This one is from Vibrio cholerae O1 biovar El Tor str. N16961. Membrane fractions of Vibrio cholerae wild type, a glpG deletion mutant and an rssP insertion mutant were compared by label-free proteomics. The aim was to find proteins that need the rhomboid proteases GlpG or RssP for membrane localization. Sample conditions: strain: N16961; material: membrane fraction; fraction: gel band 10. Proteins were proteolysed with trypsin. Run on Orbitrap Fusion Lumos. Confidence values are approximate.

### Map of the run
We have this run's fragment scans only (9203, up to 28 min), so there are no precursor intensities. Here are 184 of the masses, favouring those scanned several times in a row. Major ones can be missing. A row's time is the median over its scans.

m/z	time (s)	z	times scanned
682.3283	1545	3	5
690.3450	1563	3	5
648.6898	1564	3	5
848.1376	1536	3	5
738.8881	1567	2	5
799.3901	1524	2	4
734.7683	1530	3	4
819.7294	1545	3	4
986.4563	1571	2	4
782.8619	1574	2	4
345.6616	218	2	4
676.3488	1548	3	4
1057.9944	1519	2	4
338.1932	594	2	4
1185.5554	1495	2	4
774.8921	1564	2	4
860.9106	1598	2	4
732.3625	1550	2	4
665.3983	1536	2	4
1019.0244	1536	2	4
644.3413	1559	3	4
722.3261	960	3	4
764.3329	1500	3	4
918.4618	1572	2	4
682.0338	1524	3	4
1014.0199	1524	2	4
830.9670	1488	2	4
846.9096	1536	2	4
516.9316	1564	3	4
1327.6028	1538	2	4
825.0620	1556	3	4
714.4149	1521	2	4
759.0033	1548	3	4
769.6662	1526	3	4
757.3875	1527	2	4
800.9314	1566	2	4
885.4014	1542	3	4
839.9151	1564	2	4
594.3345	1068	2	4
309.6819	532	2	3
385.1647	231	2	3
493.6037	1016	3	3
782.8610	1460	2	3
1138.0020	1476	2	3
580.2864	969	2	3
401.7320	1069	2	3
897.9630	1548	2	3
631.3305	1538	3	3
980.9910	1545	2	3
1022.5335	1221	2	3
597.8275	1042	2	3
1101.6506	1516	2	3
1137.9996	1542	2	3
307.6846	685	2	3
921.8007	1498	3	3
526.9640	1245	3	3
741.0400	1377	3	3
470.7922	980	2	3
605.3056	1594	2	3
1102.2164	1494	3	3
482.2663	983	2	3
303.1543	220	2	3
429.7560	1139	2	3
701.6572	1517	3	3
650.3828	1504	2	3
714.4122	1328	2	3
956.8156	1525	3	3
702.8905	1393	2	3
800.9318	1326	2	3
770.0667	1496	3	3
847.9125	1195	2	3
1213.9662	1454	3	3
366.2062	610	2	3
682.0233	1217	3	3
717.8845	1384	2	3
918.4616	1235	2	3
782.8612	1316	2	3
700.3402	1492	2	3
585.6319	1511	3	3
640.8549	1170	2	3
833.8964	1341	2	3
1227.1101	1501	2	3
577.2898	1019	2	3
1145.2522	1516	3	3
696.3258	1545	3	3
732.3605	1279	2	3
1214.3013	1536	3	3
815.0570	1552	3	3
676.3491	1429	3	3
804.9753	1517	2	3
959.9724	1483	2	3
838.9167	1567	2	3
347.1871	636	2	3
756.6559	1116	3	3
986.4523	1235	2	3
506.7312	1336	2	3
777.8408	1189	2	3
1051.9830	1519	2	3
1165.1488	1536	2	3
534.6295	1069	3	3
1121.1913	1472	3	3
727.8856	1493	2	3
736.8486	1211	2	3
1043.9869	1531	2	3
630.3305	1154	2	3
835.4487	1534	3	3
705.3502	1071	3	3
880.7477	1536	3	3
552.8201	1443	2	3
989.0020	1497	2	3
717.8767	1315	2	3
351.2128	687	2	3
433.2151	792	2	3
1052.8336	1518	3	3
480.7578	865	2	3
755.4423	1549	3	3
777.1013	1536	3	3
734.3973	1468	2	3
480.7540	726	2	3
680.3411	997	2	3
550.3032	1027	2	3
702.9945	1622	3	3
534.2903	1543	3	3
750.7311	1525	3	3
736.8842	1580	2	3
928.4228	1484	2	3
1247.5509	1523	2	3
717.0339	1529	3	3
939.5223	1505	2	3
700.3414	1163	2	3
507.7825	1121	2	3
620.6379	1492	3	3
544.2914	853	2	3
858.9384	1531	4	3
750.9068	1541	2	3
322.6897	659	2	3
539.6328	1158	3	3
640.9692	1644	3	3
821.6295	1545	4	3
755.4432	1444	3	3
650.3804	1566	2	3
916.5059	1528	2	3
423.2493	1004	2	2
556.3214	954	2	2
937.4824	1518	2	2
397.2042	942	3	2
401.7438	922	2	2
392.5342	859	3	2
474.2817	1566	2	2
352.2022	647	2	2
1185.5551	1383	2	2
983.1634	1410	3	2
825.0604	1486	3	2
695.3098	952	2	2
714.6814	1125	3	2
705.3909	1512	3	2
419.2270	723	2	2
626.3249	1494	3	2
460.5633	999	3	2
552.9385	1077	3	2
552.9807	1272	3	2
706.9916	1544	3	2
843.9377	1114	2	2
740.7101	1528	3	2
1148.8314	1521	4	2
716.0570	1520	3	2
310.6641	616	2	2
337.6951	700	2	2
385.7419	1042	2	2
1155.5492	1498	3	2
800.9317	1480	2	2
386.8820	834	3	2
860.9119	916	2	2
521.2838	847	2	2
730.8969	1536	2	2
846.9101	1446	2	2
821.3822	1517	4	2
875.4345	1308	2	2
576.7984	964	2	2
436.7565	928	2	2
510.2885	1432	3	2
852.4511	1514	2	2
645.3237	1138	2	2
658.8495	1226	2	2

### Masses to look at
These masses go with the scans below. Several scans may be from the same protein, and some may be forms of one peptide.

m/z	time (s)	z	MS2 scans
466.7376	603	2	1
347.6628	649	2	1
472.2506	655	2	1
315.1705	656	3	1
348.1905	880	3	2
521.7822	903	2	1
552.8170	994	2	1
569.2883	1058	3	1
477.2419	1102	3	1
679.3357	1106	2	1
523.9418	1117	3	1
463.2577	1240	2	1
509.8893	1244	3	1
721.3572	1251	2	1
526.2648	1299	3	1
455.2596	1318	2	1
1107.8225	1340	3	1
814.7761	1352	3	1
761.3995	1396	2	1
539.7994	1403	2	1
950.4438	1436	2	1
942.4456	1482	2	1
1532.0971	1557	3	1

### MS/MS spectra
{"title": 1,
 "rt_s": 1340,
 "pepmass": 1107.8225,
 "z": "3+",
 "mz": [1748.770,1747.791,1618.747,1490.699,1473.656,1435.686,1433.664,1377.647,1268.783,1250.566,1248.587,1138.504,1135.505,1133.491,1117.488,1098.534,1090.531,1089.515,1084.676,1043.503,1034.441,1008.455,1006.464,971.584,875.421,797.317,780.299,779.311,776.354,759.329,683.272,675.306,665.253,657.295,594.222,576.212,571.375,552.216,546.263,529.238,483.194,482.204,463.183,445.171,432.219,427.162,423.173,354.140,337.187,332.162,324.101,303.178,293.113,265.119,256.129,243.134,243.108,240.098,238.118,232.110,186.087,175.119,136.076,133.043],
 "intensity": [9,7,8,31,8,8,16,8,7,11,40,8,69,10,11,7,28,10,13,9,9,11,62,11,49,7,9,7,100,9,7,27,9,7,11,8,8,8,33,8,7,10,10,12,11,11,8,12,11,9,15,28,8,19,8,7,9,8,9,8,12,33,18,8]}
Assignment: unknown
Some peaks fit a peptide that may have been co-isolated: EYTSMANPASVYC(+57.02)VEQGGQLEMVTENEQR, 3+, precursor 1107.49. Ions: y1 175.119, b2 293.113, y2 303.178, y3 432.219, y4 546.263, y5 675.306, b6 683.272, y6 776.354, b7 797.317, y7 875.421, y8 1006.464, y9 1135.505, y10 1248.587, y12 1433.664, y13 1490.699, y14 1618.747, y15 1747.791

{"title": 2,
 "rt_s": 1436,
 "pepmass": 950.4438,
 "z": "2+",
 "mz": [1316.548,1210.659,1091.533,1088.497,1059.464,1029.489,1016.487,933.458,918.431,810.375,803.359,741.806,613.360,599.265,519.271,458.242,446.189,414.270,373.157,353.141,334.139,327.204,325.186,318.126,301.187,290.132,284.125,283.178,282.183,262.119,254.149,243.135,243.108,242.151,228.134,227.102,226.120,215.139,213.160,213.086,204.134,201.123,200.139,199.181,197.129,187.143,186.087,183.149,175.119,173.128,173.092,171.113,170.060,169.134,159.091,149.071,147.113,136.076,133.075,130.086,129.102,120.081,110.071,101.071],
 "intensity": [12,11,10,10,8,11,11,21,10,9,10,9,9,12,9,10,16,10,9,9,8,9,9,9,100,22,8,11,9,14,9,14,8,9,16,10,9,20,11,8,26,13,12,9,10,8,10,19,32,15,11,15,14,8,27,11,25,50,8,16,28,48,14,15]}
Assignment: WMQFNLM(+15.99)GAFDELPGK (0.90)
Protein: Outer membrane protein OmpK (VC_2305, Q9KPR1)
Peaks accounted for:
  101.071 Q immonium
  120.081 F immonium
  129.102 y1-H2O
  130.086 y1-NH3
  147.113 y1
  159.091 W immonium
  204.134 y2
  283.178 y3-H2O
  290.132 a2
  301.187 y3
  318.126 b2
  334.139 int AFD
  414.270 y4
  446.189 b3
  803.359 b6-NH3
  933.458 y9

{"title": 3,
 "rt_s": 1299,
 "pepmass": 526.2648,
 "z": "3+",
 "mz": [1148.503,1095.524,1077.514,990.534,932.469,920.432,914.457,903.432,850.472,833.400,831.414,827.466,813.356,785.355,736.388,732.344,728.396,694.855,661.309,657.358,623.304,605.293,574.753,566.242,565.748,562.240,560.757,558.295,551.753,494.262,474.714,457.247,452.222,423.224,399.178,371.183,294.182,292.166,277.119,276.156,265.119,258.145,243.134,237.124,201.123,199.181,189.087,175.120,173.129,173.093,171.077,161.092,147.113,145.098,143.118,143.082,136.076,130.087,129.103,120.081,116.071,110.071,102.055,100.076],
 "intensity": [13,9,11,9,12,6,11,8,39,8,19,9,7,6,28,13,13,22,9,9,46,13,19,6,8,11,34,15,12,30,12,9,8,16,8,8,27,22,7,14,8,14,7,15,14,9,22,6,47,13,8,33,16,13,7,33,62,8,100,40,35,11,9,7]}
Assignment: STGFGHYVAVTYKF (0.50) / TSGFGHYVAVTYKF (0.40)
The fragments do not clearly separate these candidates.
Peaks accounted for (best match):
  110.071 H immonium
  120.081 F immonium
  136.076 Y immonium
  161.092 a2
  171.077 b2-H2O
  189.087 b2
  294.182 y2
  399.178 int GFGH
  457.247 y3
  558.295 y4
  657.358 y5
  694.855 y12++
  728.396 y6
  827.466 y7
  920.432 b9
  990.534 y8

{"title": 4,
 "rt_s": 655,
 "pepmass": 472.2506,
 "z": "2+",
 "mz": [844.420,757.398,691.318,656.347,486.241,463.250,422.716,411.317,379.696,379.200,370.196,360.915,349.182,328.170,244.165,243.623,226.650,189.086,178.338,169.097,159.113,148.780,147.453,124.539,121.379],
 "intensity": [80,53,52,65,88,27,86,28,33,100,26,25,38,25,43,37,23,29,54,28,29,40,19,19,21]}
Assignment: VSTGLHSSR (0.99)
Protein: Type I restriction modification DNA specificity domain-containing protein (VC_1768, Q9KR75)
Peaks accounted for:
  159.113 a2
  169.097 b2-H2O
  189.086 int ST
  243.623 y4++
  349.182 y3
  370.196 y7-H2O++
  379.200 y7++
  422.716 y8++
  463.250 precursor-H2O++
  486.241 y4
  656.347 y6
  757.398 y7
  844.420 y8

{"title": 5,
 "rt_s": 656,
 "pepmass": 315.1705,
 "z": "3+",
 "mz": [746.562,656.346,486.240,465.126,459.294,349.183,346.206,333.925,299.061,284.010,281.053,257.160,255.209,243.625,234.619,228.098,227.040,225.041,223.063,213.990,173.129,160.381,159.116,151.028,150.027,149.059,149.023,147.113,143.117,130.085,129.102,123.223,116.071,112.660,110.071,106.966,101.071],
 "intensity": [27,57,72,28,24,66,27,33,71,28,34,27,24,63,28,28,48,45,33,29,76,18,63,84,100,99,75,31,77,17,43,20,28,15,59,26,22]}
Same neutral mass as scan 4, at another charge and at about the same time. The peaks in common include scan 4's y3, y4, y4++ and y6.
Assignment: VSTGLHSSR (0.90)
Protein: Type I restriction modification DNA specificity domain-containing protein (VC_1768, Q9KR75)
Peaks accounted for:
  110.071 H immonium
  159.116 a2
  234.619 y4-H2O++
  243.625 y4++
  349.183 y3
  486.240 y4
  656.346 y6

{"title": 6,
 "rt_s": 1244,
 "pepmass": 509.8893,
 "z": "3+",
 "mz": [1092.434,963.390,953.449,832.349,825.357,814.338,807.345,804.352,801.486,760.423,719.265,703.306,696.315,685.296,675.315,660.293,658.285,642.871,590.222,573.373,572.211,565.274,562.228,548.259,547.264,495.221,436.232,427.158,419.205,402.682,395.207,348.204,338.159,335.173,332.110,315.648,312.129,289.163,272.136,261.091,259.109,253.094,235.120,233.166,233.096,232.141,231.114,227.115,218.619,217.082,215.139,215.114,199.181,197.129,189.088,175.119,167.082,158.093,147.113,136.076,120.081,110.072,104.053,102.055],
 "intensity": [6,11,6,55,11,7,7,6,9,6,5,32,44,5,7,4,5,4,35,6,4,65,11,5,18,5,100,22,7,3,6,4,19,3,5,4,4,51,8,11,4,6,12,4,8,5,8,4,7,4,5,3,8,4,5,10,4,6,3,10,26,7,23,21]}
Assignment: SSHDYLEMEFGGR (0.99)
Protein: Outer membrane protein OmpK (VC_2305, Q9KPR1)
Peaks accounted for:
  102.055 E immonium
  104.053 M immonium
  110.072 H immonium
  120.081 F immonium
  136.076 Y immonium
  158.093 y1-NH3
  175.119 y1
  215.114 y2-NH3
  218.619 y4++
  232.141 y2
  233.096 int EM-CO
  253.094 int HD
  261.091 int EM
  272.136 y3-NH3
  289.163 y3
  312.129 b3
  419.205 y4-NH3
  427.158 b4
  436.232 y4
  547.264 y5-H2O
  562.228 a5
  565.274 y5
  572.211 b5-H2O
  590.222 b5
  675.315 a6
  685.296 b6-H2O
  696.315 y6
  703.306 b6
  804.352 a7
  807.345 y7-H2O
  814.338 b7-H2O
  825.357 y7
  832.349 b7
  963.390 b8
  1092.434 b9

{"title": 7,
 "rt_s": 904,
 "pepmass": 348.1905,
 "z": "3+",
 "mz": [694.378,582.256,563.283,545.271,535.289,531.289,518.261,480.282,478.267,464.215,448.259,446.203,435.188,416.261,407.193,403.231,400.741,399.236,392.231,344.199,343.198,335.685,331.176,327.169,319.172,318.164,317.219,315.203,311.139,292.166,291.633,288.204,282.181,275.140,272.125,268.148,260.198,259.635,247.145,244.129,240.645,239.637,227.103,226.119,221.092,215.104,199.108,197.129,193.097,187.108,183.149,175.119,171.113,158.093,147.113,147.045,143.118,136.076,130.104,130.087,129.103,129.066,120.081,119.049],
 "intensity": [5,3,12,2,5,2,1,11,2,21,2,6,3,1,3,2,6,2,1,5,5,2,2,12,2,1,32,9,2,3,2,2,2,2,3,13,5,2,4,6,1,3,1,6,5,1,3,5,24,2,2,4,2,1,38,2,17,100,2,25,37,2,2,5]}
Assignment: GYKDVYGIK (0.99)
Protein: Outer membrane protein OmpK (VC_2305, Q9KPR1)
Peaks accounted for:
  129.103 y1-H2O
  130.087 y1-NH3
  136.076 Y immonium
  143.118 int GI-CO
  147.113 y1
  171.113 int GI
  187.108 int DV-CO
  193.097 a2
  215.104 int DV
  221.092 b2
  240.645 y4++
  244.129 int KD
  260.198 y2
  292.166 int YK
  317.219 y3
  331.176 b3-H2O
  343.198 int KDV
  403.231 y7-NH3++
  407.193 int YKD
  435.188 int DVYG
  446.203 b4-H2O
  464.215 b4
  480.282 y4
  535.289 a5
  545.271 b5-H2O
  563.283 b5
  694.378 y6

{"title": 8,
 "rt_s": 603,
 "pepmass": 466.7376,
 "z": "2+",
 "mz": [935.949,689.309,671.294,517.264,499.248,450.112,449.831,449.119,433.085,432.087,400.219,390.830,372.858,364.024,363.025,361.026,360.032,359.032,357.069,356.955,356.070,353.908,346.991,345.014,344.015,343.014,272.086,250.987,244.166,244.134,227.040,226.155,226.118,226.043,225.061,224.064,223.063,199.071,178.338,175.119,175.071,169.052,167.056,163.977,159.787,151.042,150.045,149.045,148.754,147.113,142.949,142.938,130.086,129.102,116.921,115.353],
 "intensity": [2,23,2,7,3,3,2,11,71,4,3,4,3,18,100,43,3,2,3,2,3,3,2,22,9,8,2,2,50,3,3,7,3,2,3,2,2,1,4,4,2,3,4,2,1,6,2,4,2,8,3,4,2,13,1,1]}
Assignment: SSDKVGDPK (0.95)
Protein: Outer membrane protein OmpK (VC_2305, Q9KPR1)
Peaks accounted for:
  129.102 y1-H2O
  130.086 y1-NH3
  147.113 y1
  175.071 b2
  226.155 y2-H2O
  244.166 y2
  272.086 b3-H2O
  499.248 b5-H2O
  517.264 b5
  671.294 b7-H2O
  689.309 b7

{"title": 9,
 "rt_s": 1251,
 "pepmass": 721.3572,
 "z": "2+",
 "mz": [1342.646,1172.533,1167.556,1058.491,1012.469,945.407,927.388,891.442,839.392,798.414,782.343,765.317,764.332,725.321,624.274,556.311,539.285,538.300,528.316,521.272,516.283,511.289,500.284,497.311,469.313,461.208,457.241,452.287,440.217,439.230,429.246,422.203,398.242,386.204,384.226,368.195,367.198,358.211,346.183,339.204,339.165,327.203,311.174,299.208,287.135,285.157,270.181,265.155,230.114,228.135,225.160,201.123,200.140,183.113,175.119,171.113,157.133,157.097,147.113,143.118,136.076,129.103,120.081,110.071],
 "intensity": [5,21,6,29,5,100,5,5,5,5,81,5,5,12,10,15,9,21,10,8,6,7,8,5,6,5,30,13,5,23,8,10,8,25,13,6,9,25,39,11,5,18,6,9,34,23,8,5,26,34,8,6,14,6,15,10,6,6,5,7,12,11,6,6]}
Assignment: VGLNLYGTYDGNR (0.99)
Protein: Outer membrane protein OmpK (VC_2305, Q9KPR1)
Peaks accounted for:
  129.103 a2
  136.076 Y immonium
  143.118 int GL-CO
  157.097 b2
  171.113 int GL
  175.119 y1
  200.140 int LN-CO
  228.135 int LN
  270.181 b3
  285.157 int GLN
  346.183 y3
  367.198 b4-NH3
  384.226 b4
  398.242 int GLNL
  461.208 y4
  469.313 a5
  497.311 b5
  624.274 y5
  725.321 y6
  764.332 y7-H2O
  765.317 y7-NH3
  782.343 y7
  927.388 y8-H2O
  945.407 y8
  1058.491 y9
  1172.533 y10
  1342.646 y12

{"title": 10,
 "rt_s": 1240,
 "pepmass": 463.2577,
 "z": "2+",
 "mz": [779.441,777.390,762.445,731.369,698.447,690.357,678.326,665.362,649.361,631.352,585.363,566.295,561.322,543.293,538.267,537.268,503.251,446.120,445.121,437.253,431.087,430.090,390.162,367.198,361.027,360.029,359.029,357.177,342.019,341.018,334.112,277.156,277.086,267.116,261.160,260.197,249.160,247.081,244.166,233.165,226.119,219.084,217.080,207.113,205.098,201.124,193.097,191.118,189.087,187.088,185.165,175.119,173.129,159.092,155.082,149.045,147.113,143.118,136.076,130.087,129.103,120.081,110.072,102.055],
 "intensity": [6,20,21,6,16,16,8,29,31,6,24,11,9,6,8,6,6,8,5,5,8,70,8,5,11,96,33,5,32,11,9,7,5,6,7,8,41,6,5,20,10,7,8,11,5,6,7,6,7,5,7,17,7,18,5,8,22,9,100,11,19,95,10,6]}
Assignment: YLEM(+15.99)LLK (0.99)
Protein: Type I restriction modification DNA specificity domain-containing protein (VC_1768, Q9KR75)
Peaks accounted for:
  102.055 E immonium
  129.103 y1-H2O
  130.087 y1-NH3
  136.076 Y immonium
  147.113 y1
  249.160 a2
  260.197 y2
  277.156 b2
  503.251 int LEM(+15.99)L
  585.363 y5-CH4SO
  631.352 y5-H2O
  649.361 y5
  698.447 y6-CH4SO
  762.445 y6

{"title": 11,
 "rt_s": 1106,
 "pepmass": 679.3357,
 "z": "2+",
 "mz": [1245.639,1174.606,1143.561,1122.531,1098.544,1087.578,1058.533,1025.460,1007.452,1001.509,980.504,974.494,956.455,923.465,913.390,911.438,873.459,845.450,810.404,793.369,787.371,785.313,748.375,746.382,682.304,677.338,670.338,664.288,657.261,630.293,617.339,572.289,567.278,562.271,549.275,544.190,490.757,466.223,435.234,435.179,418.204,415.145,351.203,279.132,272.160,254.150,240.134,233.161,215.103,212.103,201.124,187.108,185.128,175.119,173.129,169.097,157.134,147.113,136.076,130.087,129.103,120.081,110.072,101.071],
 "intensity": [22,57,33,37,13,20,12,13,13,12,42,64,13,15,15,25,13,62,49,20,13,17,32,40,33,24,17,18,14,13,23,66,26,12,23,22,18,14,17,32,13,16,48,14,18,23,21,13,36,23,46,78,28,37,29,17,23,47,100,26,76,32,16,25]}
Assignment: DVYGIKDTDGFK (0.99)
Protein: Outer membrane protein OmpK (VC_2305, Q9KPR1)
Peaks accounted for:
  120.081 F immonium
  129.103 y1-H2O
  130.087 y1-NH3
  136.076 Y immonium
  147.113 y1
  187.108 a2
  215.103 b2
  351.203 y3
  490.757 y9++
  567.278 y5
  572.289 y10++
  664.288 y6-H2O
  670.338 precursor-H2O++
  682.304 y6
  793.369 y7-NH3
  810.404 y7
  980.504 y9
  1143.561 y10

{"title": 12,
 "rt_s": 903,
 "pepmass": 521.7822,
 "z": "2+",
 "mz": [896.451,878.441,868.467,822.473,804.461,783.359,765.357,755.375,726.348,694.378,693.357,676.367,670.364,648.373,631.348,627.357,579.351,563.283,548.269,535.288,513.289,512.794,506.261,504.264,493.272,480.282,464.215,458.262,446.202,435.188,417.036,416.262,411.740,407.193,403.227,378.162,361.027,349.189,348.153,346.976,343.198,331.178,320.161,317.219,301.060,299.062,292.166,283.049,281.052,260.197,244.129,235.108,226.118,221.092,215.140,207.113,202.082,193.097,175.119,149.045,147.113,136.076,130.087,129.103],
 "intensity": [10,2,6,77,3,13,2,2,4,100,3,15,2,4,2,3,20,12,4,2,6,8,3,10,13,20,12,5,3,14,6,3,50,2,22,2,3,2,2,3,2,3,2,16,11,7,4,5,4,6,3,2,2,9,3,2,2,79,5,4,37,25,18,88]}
Same neutral mass as scan 7, in a different charge state and at about the same time. Recurring here: that scan's b2, b4, b5, y1, y2, y3, y4 and y6.
Assignment: GYKDVYGIK (0.99)
Protein: Outer membrane protein OmpK (VC_2305, Q9KPR1)
Peaks accounted for:
  129.103 y1-H2O
  130.087 y1-NH3
  136.076 Y immonium
  147.113 y1
  193.097 a2
  221.092 b2
  244.129 int KD
  260.197 y2
  292.166 int YK
  317.219 y3
  320.161 int VYG
  331.178 b3-H2O
  343.198 int KDV
  349.189 b3
  403.227 y7-NH3++
  407.193 int YKD
  411.740 y7++
  435.188 int DVYG
  446.202 b4-H2O
  464.215 b4
  480.282 y4
  493.272 y8++
  506.261 int YKDV
  535.288 a5
  563.283 b5
  579.351 y5
  676.367 y6-H2O
  694.378 y6
  726.348 b6
  765.357 b7-H2O
  804.461 y7-H2O
  822.473 y7
  878.441 b8-H2O
  896.451 b8

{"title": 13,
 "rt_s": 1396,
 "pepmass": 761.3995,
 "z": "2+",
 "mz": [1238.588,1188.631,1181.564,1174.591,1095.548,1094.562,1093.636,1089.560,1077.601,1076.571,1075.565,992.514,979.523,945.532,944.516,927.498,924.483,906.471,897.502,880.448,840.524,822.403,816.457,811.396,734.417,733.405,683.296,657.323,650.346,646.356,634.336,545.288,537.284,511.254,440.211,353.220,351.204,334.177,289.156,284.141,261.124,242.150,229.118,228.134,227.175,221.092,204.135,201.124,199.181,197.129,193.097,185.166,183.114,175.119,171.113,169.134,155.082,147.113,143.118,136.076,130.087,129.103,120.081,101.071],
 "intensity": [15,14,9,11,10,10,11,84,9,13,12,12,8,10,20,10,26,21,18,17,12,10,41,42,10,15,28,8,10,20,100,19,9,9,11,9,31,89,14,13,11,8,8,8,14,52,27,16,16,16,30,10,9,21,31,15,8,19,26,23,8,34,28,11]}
Assignment: IGLGSDVM(+15.99)VPWFGK (0.90)
Protein: Outer membrane protein OmpK (VC_2305, Q9KPR1)
Peaks accounted for:
  120.081 F immonium
  129.103 y1-H2O
  130.087 y1-NH3
  143.118 a2
  147.113 y1
  171.113 b2
  204.135 y2
  228.134 int GLG
  334.177 y3-NH3
  351.204 y3
  537.284 y4
  634.336 y5
  733.405 y6
  880.448 y7
  1174.591 y11-CH4SO
  1181.564 y10
  1238.588 y11

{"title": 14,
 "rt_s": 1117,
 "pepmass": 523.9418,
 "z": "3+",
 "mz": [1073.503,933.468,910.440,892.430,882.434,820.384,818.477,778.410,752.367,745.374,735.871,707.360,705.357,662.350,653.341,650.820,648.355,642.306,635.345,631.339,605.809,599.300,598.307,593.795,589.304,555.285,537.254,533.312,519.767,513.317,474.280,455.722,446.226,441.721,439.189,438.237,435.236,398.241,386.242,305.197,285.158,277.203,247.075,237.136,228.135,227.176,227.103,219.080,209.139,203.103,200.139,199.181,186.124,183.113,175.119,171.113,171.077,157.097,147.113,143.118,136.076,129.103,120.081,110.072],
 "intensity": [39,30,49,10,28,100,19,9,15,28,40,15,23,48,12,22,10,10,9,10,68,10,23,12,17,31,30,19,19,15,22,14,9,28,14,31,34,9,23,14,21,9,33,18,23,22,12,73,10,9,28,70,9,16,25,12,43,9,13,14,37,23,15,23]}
Against scan 9, this peptide measures about 128.10 Da heavier. The peaks in common include scan 9's b2. Shifted by that mass: that scan's y3 to 474.280 (y4 here), y4 to 589.304 (y5 here), y5 to 752.367 (y6 here), y7 to 910.440 (y8 here), y8 to 1073.503 (y9 here).
Assignment: VGLNLYGTYDGNRK (0.90)
Protein: Outer membrane protein OmpK (VC_2305, Q9KPR1)
Peaks accounted for:
  129.103 a2
  136.076 Y immonium
  147.113 y1
  157.097 b2
  285.158 int GLN
  398.241 int GLNL
  455.722 y8++
  474.280 y4
  537.254 y9++
  589.304 y5
  593.795 y10++
  642.306 y11-NH3++
  650.820 y11++
  707.360 y12++
  735.871 y13++
  752.367 y6
  892.430 y8-H2O
  910.440 y8
  1073.503 y9
Likely also present: ILDGDFPAAK, 2+, precursor 523.78. Ions: b2 227.176, y4 386.242, y5 533.312, y7 705.357, y8 820.384, y9 933.468

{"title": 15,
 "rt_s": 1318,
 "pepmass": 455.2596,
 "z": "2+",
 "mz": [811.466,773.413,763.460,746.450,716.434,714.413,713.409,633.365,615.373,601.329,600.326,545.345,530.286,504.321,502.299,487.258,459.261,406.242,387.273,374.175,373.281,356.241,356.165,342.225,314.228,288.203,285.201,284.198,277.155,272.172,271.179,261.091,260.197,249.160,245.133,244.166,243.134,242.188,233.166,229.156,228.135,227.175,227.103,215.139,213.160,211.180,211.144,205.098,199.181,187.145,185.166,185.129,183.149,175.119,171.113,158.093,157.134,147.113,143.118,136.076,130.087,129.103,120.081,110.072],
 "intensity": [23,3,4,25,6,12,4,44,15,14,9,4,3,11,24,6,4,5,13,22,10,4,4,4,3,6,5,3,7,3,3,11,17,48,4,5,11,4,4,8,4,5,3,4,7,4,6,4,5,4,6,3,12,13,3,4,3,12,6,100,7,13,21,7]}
Against scan 10, the neutral mass is about 16.00 Da lighter. Shared peaks include that scan's b2, y1 and y2. Moved by the same mass: that scan's y5 to 633.365, y6 to 746.450.
Assignment: YLEMLLK (0.99)
Protein: Type I restriction modification DNA specificity domain-containing protein (VC_1768, Q9KR75)
Peaks accounted for:
  129.103 y1-H2O
  130.087 y1-NH3
  136.076 Y immonium
  147.113 y1
  199.181 int LL-CO
  215.139 int LE-CO
  227.175 int LL
  242.188 y2-H2O
  243.134 int LE
  245.133 int ML
  249.160 a2
  260.197 y2
  261.091 int EM
  277.155 b2
  356.165 int LEM-H2O
  373.281 y3
  374.175 int LEM
  487.258 int LEML
  504.321 y4
  633.365 y5
  746.450 y6

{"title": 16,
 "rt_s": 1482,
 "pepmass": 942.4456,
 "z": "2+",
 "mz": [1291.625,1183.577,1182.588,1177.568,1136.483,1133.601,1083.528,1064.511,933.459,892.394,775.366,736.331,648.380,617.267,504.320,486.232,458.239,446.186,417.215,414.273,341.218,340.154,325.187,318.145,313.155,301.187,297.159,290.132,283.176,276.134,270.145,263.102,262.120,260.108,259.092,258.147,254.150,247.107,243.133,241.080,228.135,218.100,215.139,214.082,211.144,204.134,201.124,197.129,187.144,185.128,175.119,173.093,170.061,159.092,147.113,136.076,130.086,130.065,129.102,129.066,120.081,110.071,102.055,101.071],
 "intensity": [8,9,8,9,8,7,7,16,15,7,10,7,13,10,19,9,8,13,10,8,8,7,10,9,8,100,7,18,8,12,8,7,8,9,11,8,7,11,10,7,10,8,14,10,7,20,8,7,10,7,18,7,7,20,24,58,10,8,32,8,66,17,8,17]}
Against scan 2, this peptide measures about 16.00 Da lighter. The peaks in common include scan 2's b3, y1, y2, y3, y4 and y9.
Assignment: WMQFNLMGAFDELPGK (0.99)
Protein: Outer membrane protein OmpK (VC_2305, Q9KPR1)
Peaks accounted for:
  101.071 Q immonium
  102.055 E immonium
  120.081 F immonium
  129.102 y1-H2O
  130.086 y1-NH3
  147.113 y1
  159.092 W immonium
  204.134 y2
  260.108 int MGA
  276.134 int GAF
  283.176 y3-H2O
  290.132 a2
  301.187 y3
  414.273 y4
  446.186 b3
  458.239 y9-H2O++
  775.366 y14-NH3++
  933.459 y9
  1064.511 y10
  1291.625 y12

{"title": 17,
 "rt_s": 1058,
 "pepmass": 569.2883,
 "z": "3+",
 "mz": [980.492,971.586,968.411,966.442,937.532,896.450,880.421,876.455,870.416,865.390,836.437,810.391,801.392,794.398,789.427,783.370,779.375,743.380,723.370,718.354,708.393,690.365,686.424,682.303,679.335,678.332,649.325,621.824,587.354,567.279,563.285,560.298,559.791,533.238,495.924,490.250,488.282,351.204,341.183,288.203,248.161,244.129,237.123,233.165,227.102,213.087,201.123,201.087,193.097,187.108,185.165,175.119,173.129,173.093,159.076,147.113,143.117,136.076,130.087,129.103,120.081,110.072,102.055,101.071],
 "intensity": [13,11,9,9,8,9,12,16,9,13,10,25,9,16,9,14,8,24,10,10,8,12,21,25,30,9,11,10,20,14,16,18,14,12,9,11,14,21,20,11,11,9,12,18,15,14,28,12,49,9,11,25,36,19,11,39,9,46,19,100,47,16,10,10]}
Against scan 11, the neutral mass is about 348.19 Da heavier. Shared peaks include that scan's y1, y3, y5, y6, y7 and y9. Shifted by that mass: scan 11's b2 to 563.285 (b5 here).
Assignment: GYKDVYGIKDTDGFK (0.99)
Protein: Outer membrane protein OmpK (VC_2305, Q9KPR1)
Peaks accounted for:
  120.081 F immonium
  129.103 y1-H2O
  130.087 y1-NH3
  136.076 Y immonium
  147.113 y1
  193.097 a2
  351.204 y3
  495.924 y13+++
  563.285 b5
  567.279 y5
  621.824 y11++
  678.332 b12++
  679.335 y12++
  682.303 y6
  743.380 y13++
  783.370 b7
  810.391 y7
  896.450 b8
  980.492 y9

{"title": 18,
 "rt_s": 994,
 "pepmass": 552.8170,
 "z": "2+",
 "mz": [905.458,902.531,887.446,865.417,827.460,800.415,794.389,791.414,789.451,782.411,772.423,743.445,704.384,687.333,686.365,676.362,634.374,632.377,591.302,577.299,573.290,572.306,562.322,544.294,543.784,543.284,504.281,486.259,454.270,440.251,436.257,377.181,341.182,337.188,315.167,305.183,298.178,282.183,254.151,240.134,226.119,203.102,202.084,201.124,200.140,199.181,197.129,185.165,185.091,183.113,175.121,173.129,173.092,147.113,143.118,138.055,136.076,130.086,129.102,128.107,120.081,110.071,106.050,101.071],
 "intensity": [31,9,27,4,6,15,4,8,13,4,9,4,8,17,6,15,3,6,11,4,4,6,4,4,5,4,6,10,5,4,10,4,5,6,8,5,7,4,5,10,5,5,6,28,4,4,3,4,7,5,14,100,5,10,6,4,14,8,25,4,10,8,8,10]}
Assignment: TTLINSAVTGK (0.99)
Protein: Type I restriction modification DNA specificity domain-containing protein (VC_1768, Q9KR75)
Peaks accounted for:
  129.102 y1-H2O
  130.086 y1-NH3
  147.113 y1
  185.091 b2-H2O
  203.102 b2
  298.178 b3-H2O
  305.183 y3
  562.322 y6
  676.362 y7
  772.423 y8-NH3
  789.451 y8
  902.531 y9

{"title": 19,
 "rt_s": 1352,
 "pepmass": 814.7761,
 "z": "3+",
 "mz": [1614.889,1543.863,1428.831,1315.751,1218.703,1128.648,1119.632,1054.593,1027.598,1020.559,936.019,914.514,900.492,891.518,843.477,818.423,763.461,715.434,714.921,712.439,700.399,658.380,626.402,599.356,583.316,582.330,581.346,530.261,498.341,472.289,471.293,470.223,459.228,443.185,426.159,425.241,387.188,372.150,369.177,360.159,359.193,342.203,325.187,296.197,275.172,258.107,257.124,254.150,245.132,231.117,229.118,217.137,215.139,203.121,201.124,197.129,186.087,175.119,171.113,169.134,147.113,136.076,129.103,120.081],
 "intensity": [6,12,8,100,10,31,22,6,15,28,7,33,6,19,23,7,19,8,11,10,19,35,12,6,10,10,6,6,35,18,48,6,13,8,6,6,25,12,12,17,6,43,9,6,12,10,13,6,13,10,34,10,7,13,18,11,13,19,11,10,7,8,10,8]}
Assignment: IDIMVANAADLPVVEQHQPLIR (0.99)
Protein: Flagellar protein FliL (VC_0097, Q9KVP4)
Peaks accounted for:
  169.134 int PV-CO
  171.113 int VA
  175.119 y1
  186.087 int AN
  197.129 int PV
  201.124 a2
  203.121 int MV-CO
  217.137 int IM-CO
  229.118 b2
  231.117 int MV
  245.132 int IM
  257.124 int ANA
  258.107 int EQ
  296.197 int PVV
  342.203 b3
  360.159 int DIM
  372.150 int NAAD
  425.241 int DLPV
  459.228 int DIMV
  498.341 y4
  626.402 y5
  658.380 y11++
  714.921 y12++
  763.461 y6
  843.477 y15++
  891.518 y7
  900.492 y16++
  936.019 y17++
  1020.559 y8
  1119.632 y9
  1218.703 y10
  1315.751 y11
  1428.831 y12
  1543.863 y13
  1614.889 y14

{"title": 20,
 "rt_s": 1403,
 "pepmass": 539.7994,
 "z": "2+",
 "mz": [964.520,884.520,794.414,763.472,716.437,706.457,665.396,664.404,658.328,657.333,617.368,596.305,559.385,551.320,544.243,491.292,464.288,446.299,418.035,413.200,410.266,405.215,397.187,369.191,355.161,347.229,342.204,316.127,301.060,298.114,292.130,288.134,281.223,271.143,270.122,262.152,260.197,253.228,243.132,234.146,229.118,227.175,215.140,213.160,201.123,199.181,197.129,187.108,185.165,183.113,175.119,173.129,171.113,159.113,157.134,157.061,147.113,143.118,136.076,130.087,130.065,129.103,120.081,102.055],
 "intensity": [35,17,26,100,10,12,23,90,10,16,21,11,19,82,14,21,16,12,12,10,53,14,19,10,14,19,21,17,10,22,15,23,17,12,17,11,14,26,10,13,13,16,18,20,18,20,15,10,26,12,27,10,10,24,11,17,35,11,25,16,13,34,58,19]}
Assignment: EWVISGFLK (0.99)
Protein: Type I restriction modification DNA specificity domain-containing protein (VC_1768, Q9KR75)
Peaks accounted for:
  102.055 a1
  120.081 F immonium
  129.103 y1-H2O
  130.087 y1-NH3
  147.113 y1
  260.197 y2
  288.134 a2
  292.130 int SGF
  316.127 b2
  397.187 b3-H2O
  405.215 int ISGF
  464.288 y4
  551.320 y5
  664.404 y6
  763.472 y7

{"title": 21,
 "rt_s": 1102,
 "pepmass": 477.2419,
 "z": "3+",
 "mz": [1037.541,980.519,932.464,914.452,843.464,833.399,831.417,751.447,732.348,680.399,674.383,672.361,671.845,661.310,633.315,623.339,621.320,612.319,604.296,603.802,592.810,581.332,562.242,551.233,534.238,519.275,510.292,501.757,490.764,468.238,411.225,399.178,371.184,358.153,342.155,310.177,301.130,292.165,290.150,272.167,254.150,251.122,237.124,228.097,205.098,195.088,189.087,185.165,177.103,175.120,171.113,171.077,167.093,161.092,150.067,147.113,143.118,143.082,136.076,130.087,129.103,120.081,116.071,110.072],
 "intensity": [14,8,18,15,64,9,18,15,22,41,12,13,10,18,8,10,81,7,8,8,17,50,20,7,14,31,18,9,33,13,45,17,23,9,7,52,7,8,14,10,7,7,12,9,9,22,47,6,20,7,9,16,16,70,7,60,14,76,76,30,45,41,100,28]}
Assignment: STGFGHYVAVTYK (0.95)
Protein: Outer membrane protein OmpK (VC_2305, Q9KPR1)
Peaks accounted for:
  110.072 H immonium
  120.081 F immonium
  129.103 y1-H2O
  130.087 y1-NH3
  136.076 Y immonium
  143.118 int VA-CO
  147.113 y1
  161.092 a2
  167.093 int GH-CO
  171.077 b2-H2O
  171.113 int VA
  177.103 int GF-CO
  189.087 b2
  195.088 int GH
  205.098 int GF
  228.097 b3-H2O
  292.165 y2-H2O
  301.130 int HY
  310.177 y2
  342.155 int FGH
  358.153 int GHY
  399.178 int GFGH
  411.225 y3
  490.764 y8++
  510.292 y4
  519.275 y9++
  581.332 y5
  592.810 y10++
  612.319 y11-H2O++
  621.320 y11++
  671.845 y12++
  680.399 y6
  843.464 y7
  980.519 y8
  1037.541 y9

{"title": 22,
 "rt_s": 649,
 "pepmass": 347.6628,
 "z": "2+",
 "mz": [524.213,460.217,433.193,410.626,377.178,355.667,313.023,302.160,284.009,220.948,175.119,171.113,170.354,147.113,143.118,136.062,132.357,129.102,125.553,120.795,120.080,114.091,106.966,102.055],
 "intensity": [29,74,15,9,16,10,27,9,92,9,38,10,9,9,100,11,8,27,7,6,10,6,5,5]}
Assignment: not identified

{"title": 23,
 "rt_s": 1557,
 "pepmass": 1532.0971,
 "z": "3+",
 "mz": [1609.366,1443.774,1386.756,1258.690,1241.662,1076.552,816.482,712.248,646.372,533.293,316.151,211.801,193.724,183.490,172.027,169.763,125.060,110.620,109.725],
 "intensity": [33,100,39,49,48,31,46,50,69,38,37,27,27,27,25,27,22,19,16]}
Assignment: unassigned

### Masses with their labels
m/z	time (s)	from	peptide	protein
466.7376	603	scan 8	SSDKVGDPK	Outer membrane protein OmpK (Q9KPR1)
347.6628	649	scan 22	not assigned	-
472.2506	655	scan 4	VSTGLHSSR	Type I restriction modification DNA specificity domain-containing protein (Q9KR75)
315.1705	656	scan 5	VSTGLHSSR	Type I restriction modification DNA specificity domain-containing protein (Q9KR75)
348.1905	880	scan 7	GYKDVYGIK	Outer membrane protein OmpK (Q9KPR1)
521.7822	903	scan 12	GYKDVYGIK	Outer membrane protein OmpK (Q9KPR1)
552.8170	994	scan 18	TTLINSAVTGK	Type I restriction modification DNA specificity domain-containing protein (Q9KR75)
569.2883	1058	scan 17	GYKDVYGIKDTDGFK	Outer membrane protein OmpK (Q9KPR1)
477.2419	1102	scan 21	STGFGHYVAVTYK	Outer membrane protein OmpK (Q9KPR1)
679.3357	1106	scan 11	DVYGIKDTDGFK	Outer membrane protein OmpK (Q9KPR1)
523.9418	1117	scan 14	VGLNLYGTYDGNRK	Outer membrane protein OmpK (Q9KPR1)
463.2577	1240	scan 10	YLEM(+15.99)LLK	Type I restriction modification DNA specificity domain-containing protein (Q9KR75)
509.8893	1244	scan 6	SSHDYLEMEFGGR	Outer membrane protein OmpK (Q9KPR1)
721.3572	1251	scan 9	VGLNLYGTYDGNR	Outer membrane protein OmpK (Q9KPR1)
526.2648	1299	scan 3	STGFGHYVAVTYKF (uncertain)	-
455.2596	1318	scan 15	YLEMLLK	Type I restriction modification DNA specificity domain-containing protein (Q9KR75)
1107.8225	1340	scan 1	not assigned	-
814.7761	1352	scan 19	IDIMVANAADLPVVEQHQPLIR	Flagellar protein FliL (Q9KVP4)
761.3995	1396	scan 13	IGLGSDVM(+15.99)VPWFGK	Outer membrane protein OmpK (Q9KPR1)
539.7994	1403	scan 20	EWVISGFLK	Type I restriction modification DNA specificity domain-containing protein (Q9KR75)
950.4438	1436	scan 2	WMQFNLM(+15.99)GAFDELPGK	Outer membrane protein OmpK (Q9KPR1)
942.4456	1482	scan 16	WMQFNLMGAFDELPGK	Outer membrane protein OmpK (Q9KPR1)
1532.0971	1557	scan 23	not assigned	-

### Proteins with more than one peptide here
- Scans 2, 6, 7, 8, 9, 11, 12, 13, 14, 16, 17 and 21: 10 peptides of Outer membrane protein OmpK (VC_2305, Q9KPR1). These scans cover residues 65-93, 113-121, 173-200 and 268-295 of its 296 residues.
- Scans 4, 5, 10, 15, 18 and 20: 4 peptides of Type I restriction modification DNA specificity domain-containing protein (VC_1768, Q9KR75). These scans cover residues 151-159, 366-372, 383-391 and 445-455 of its 462 residues.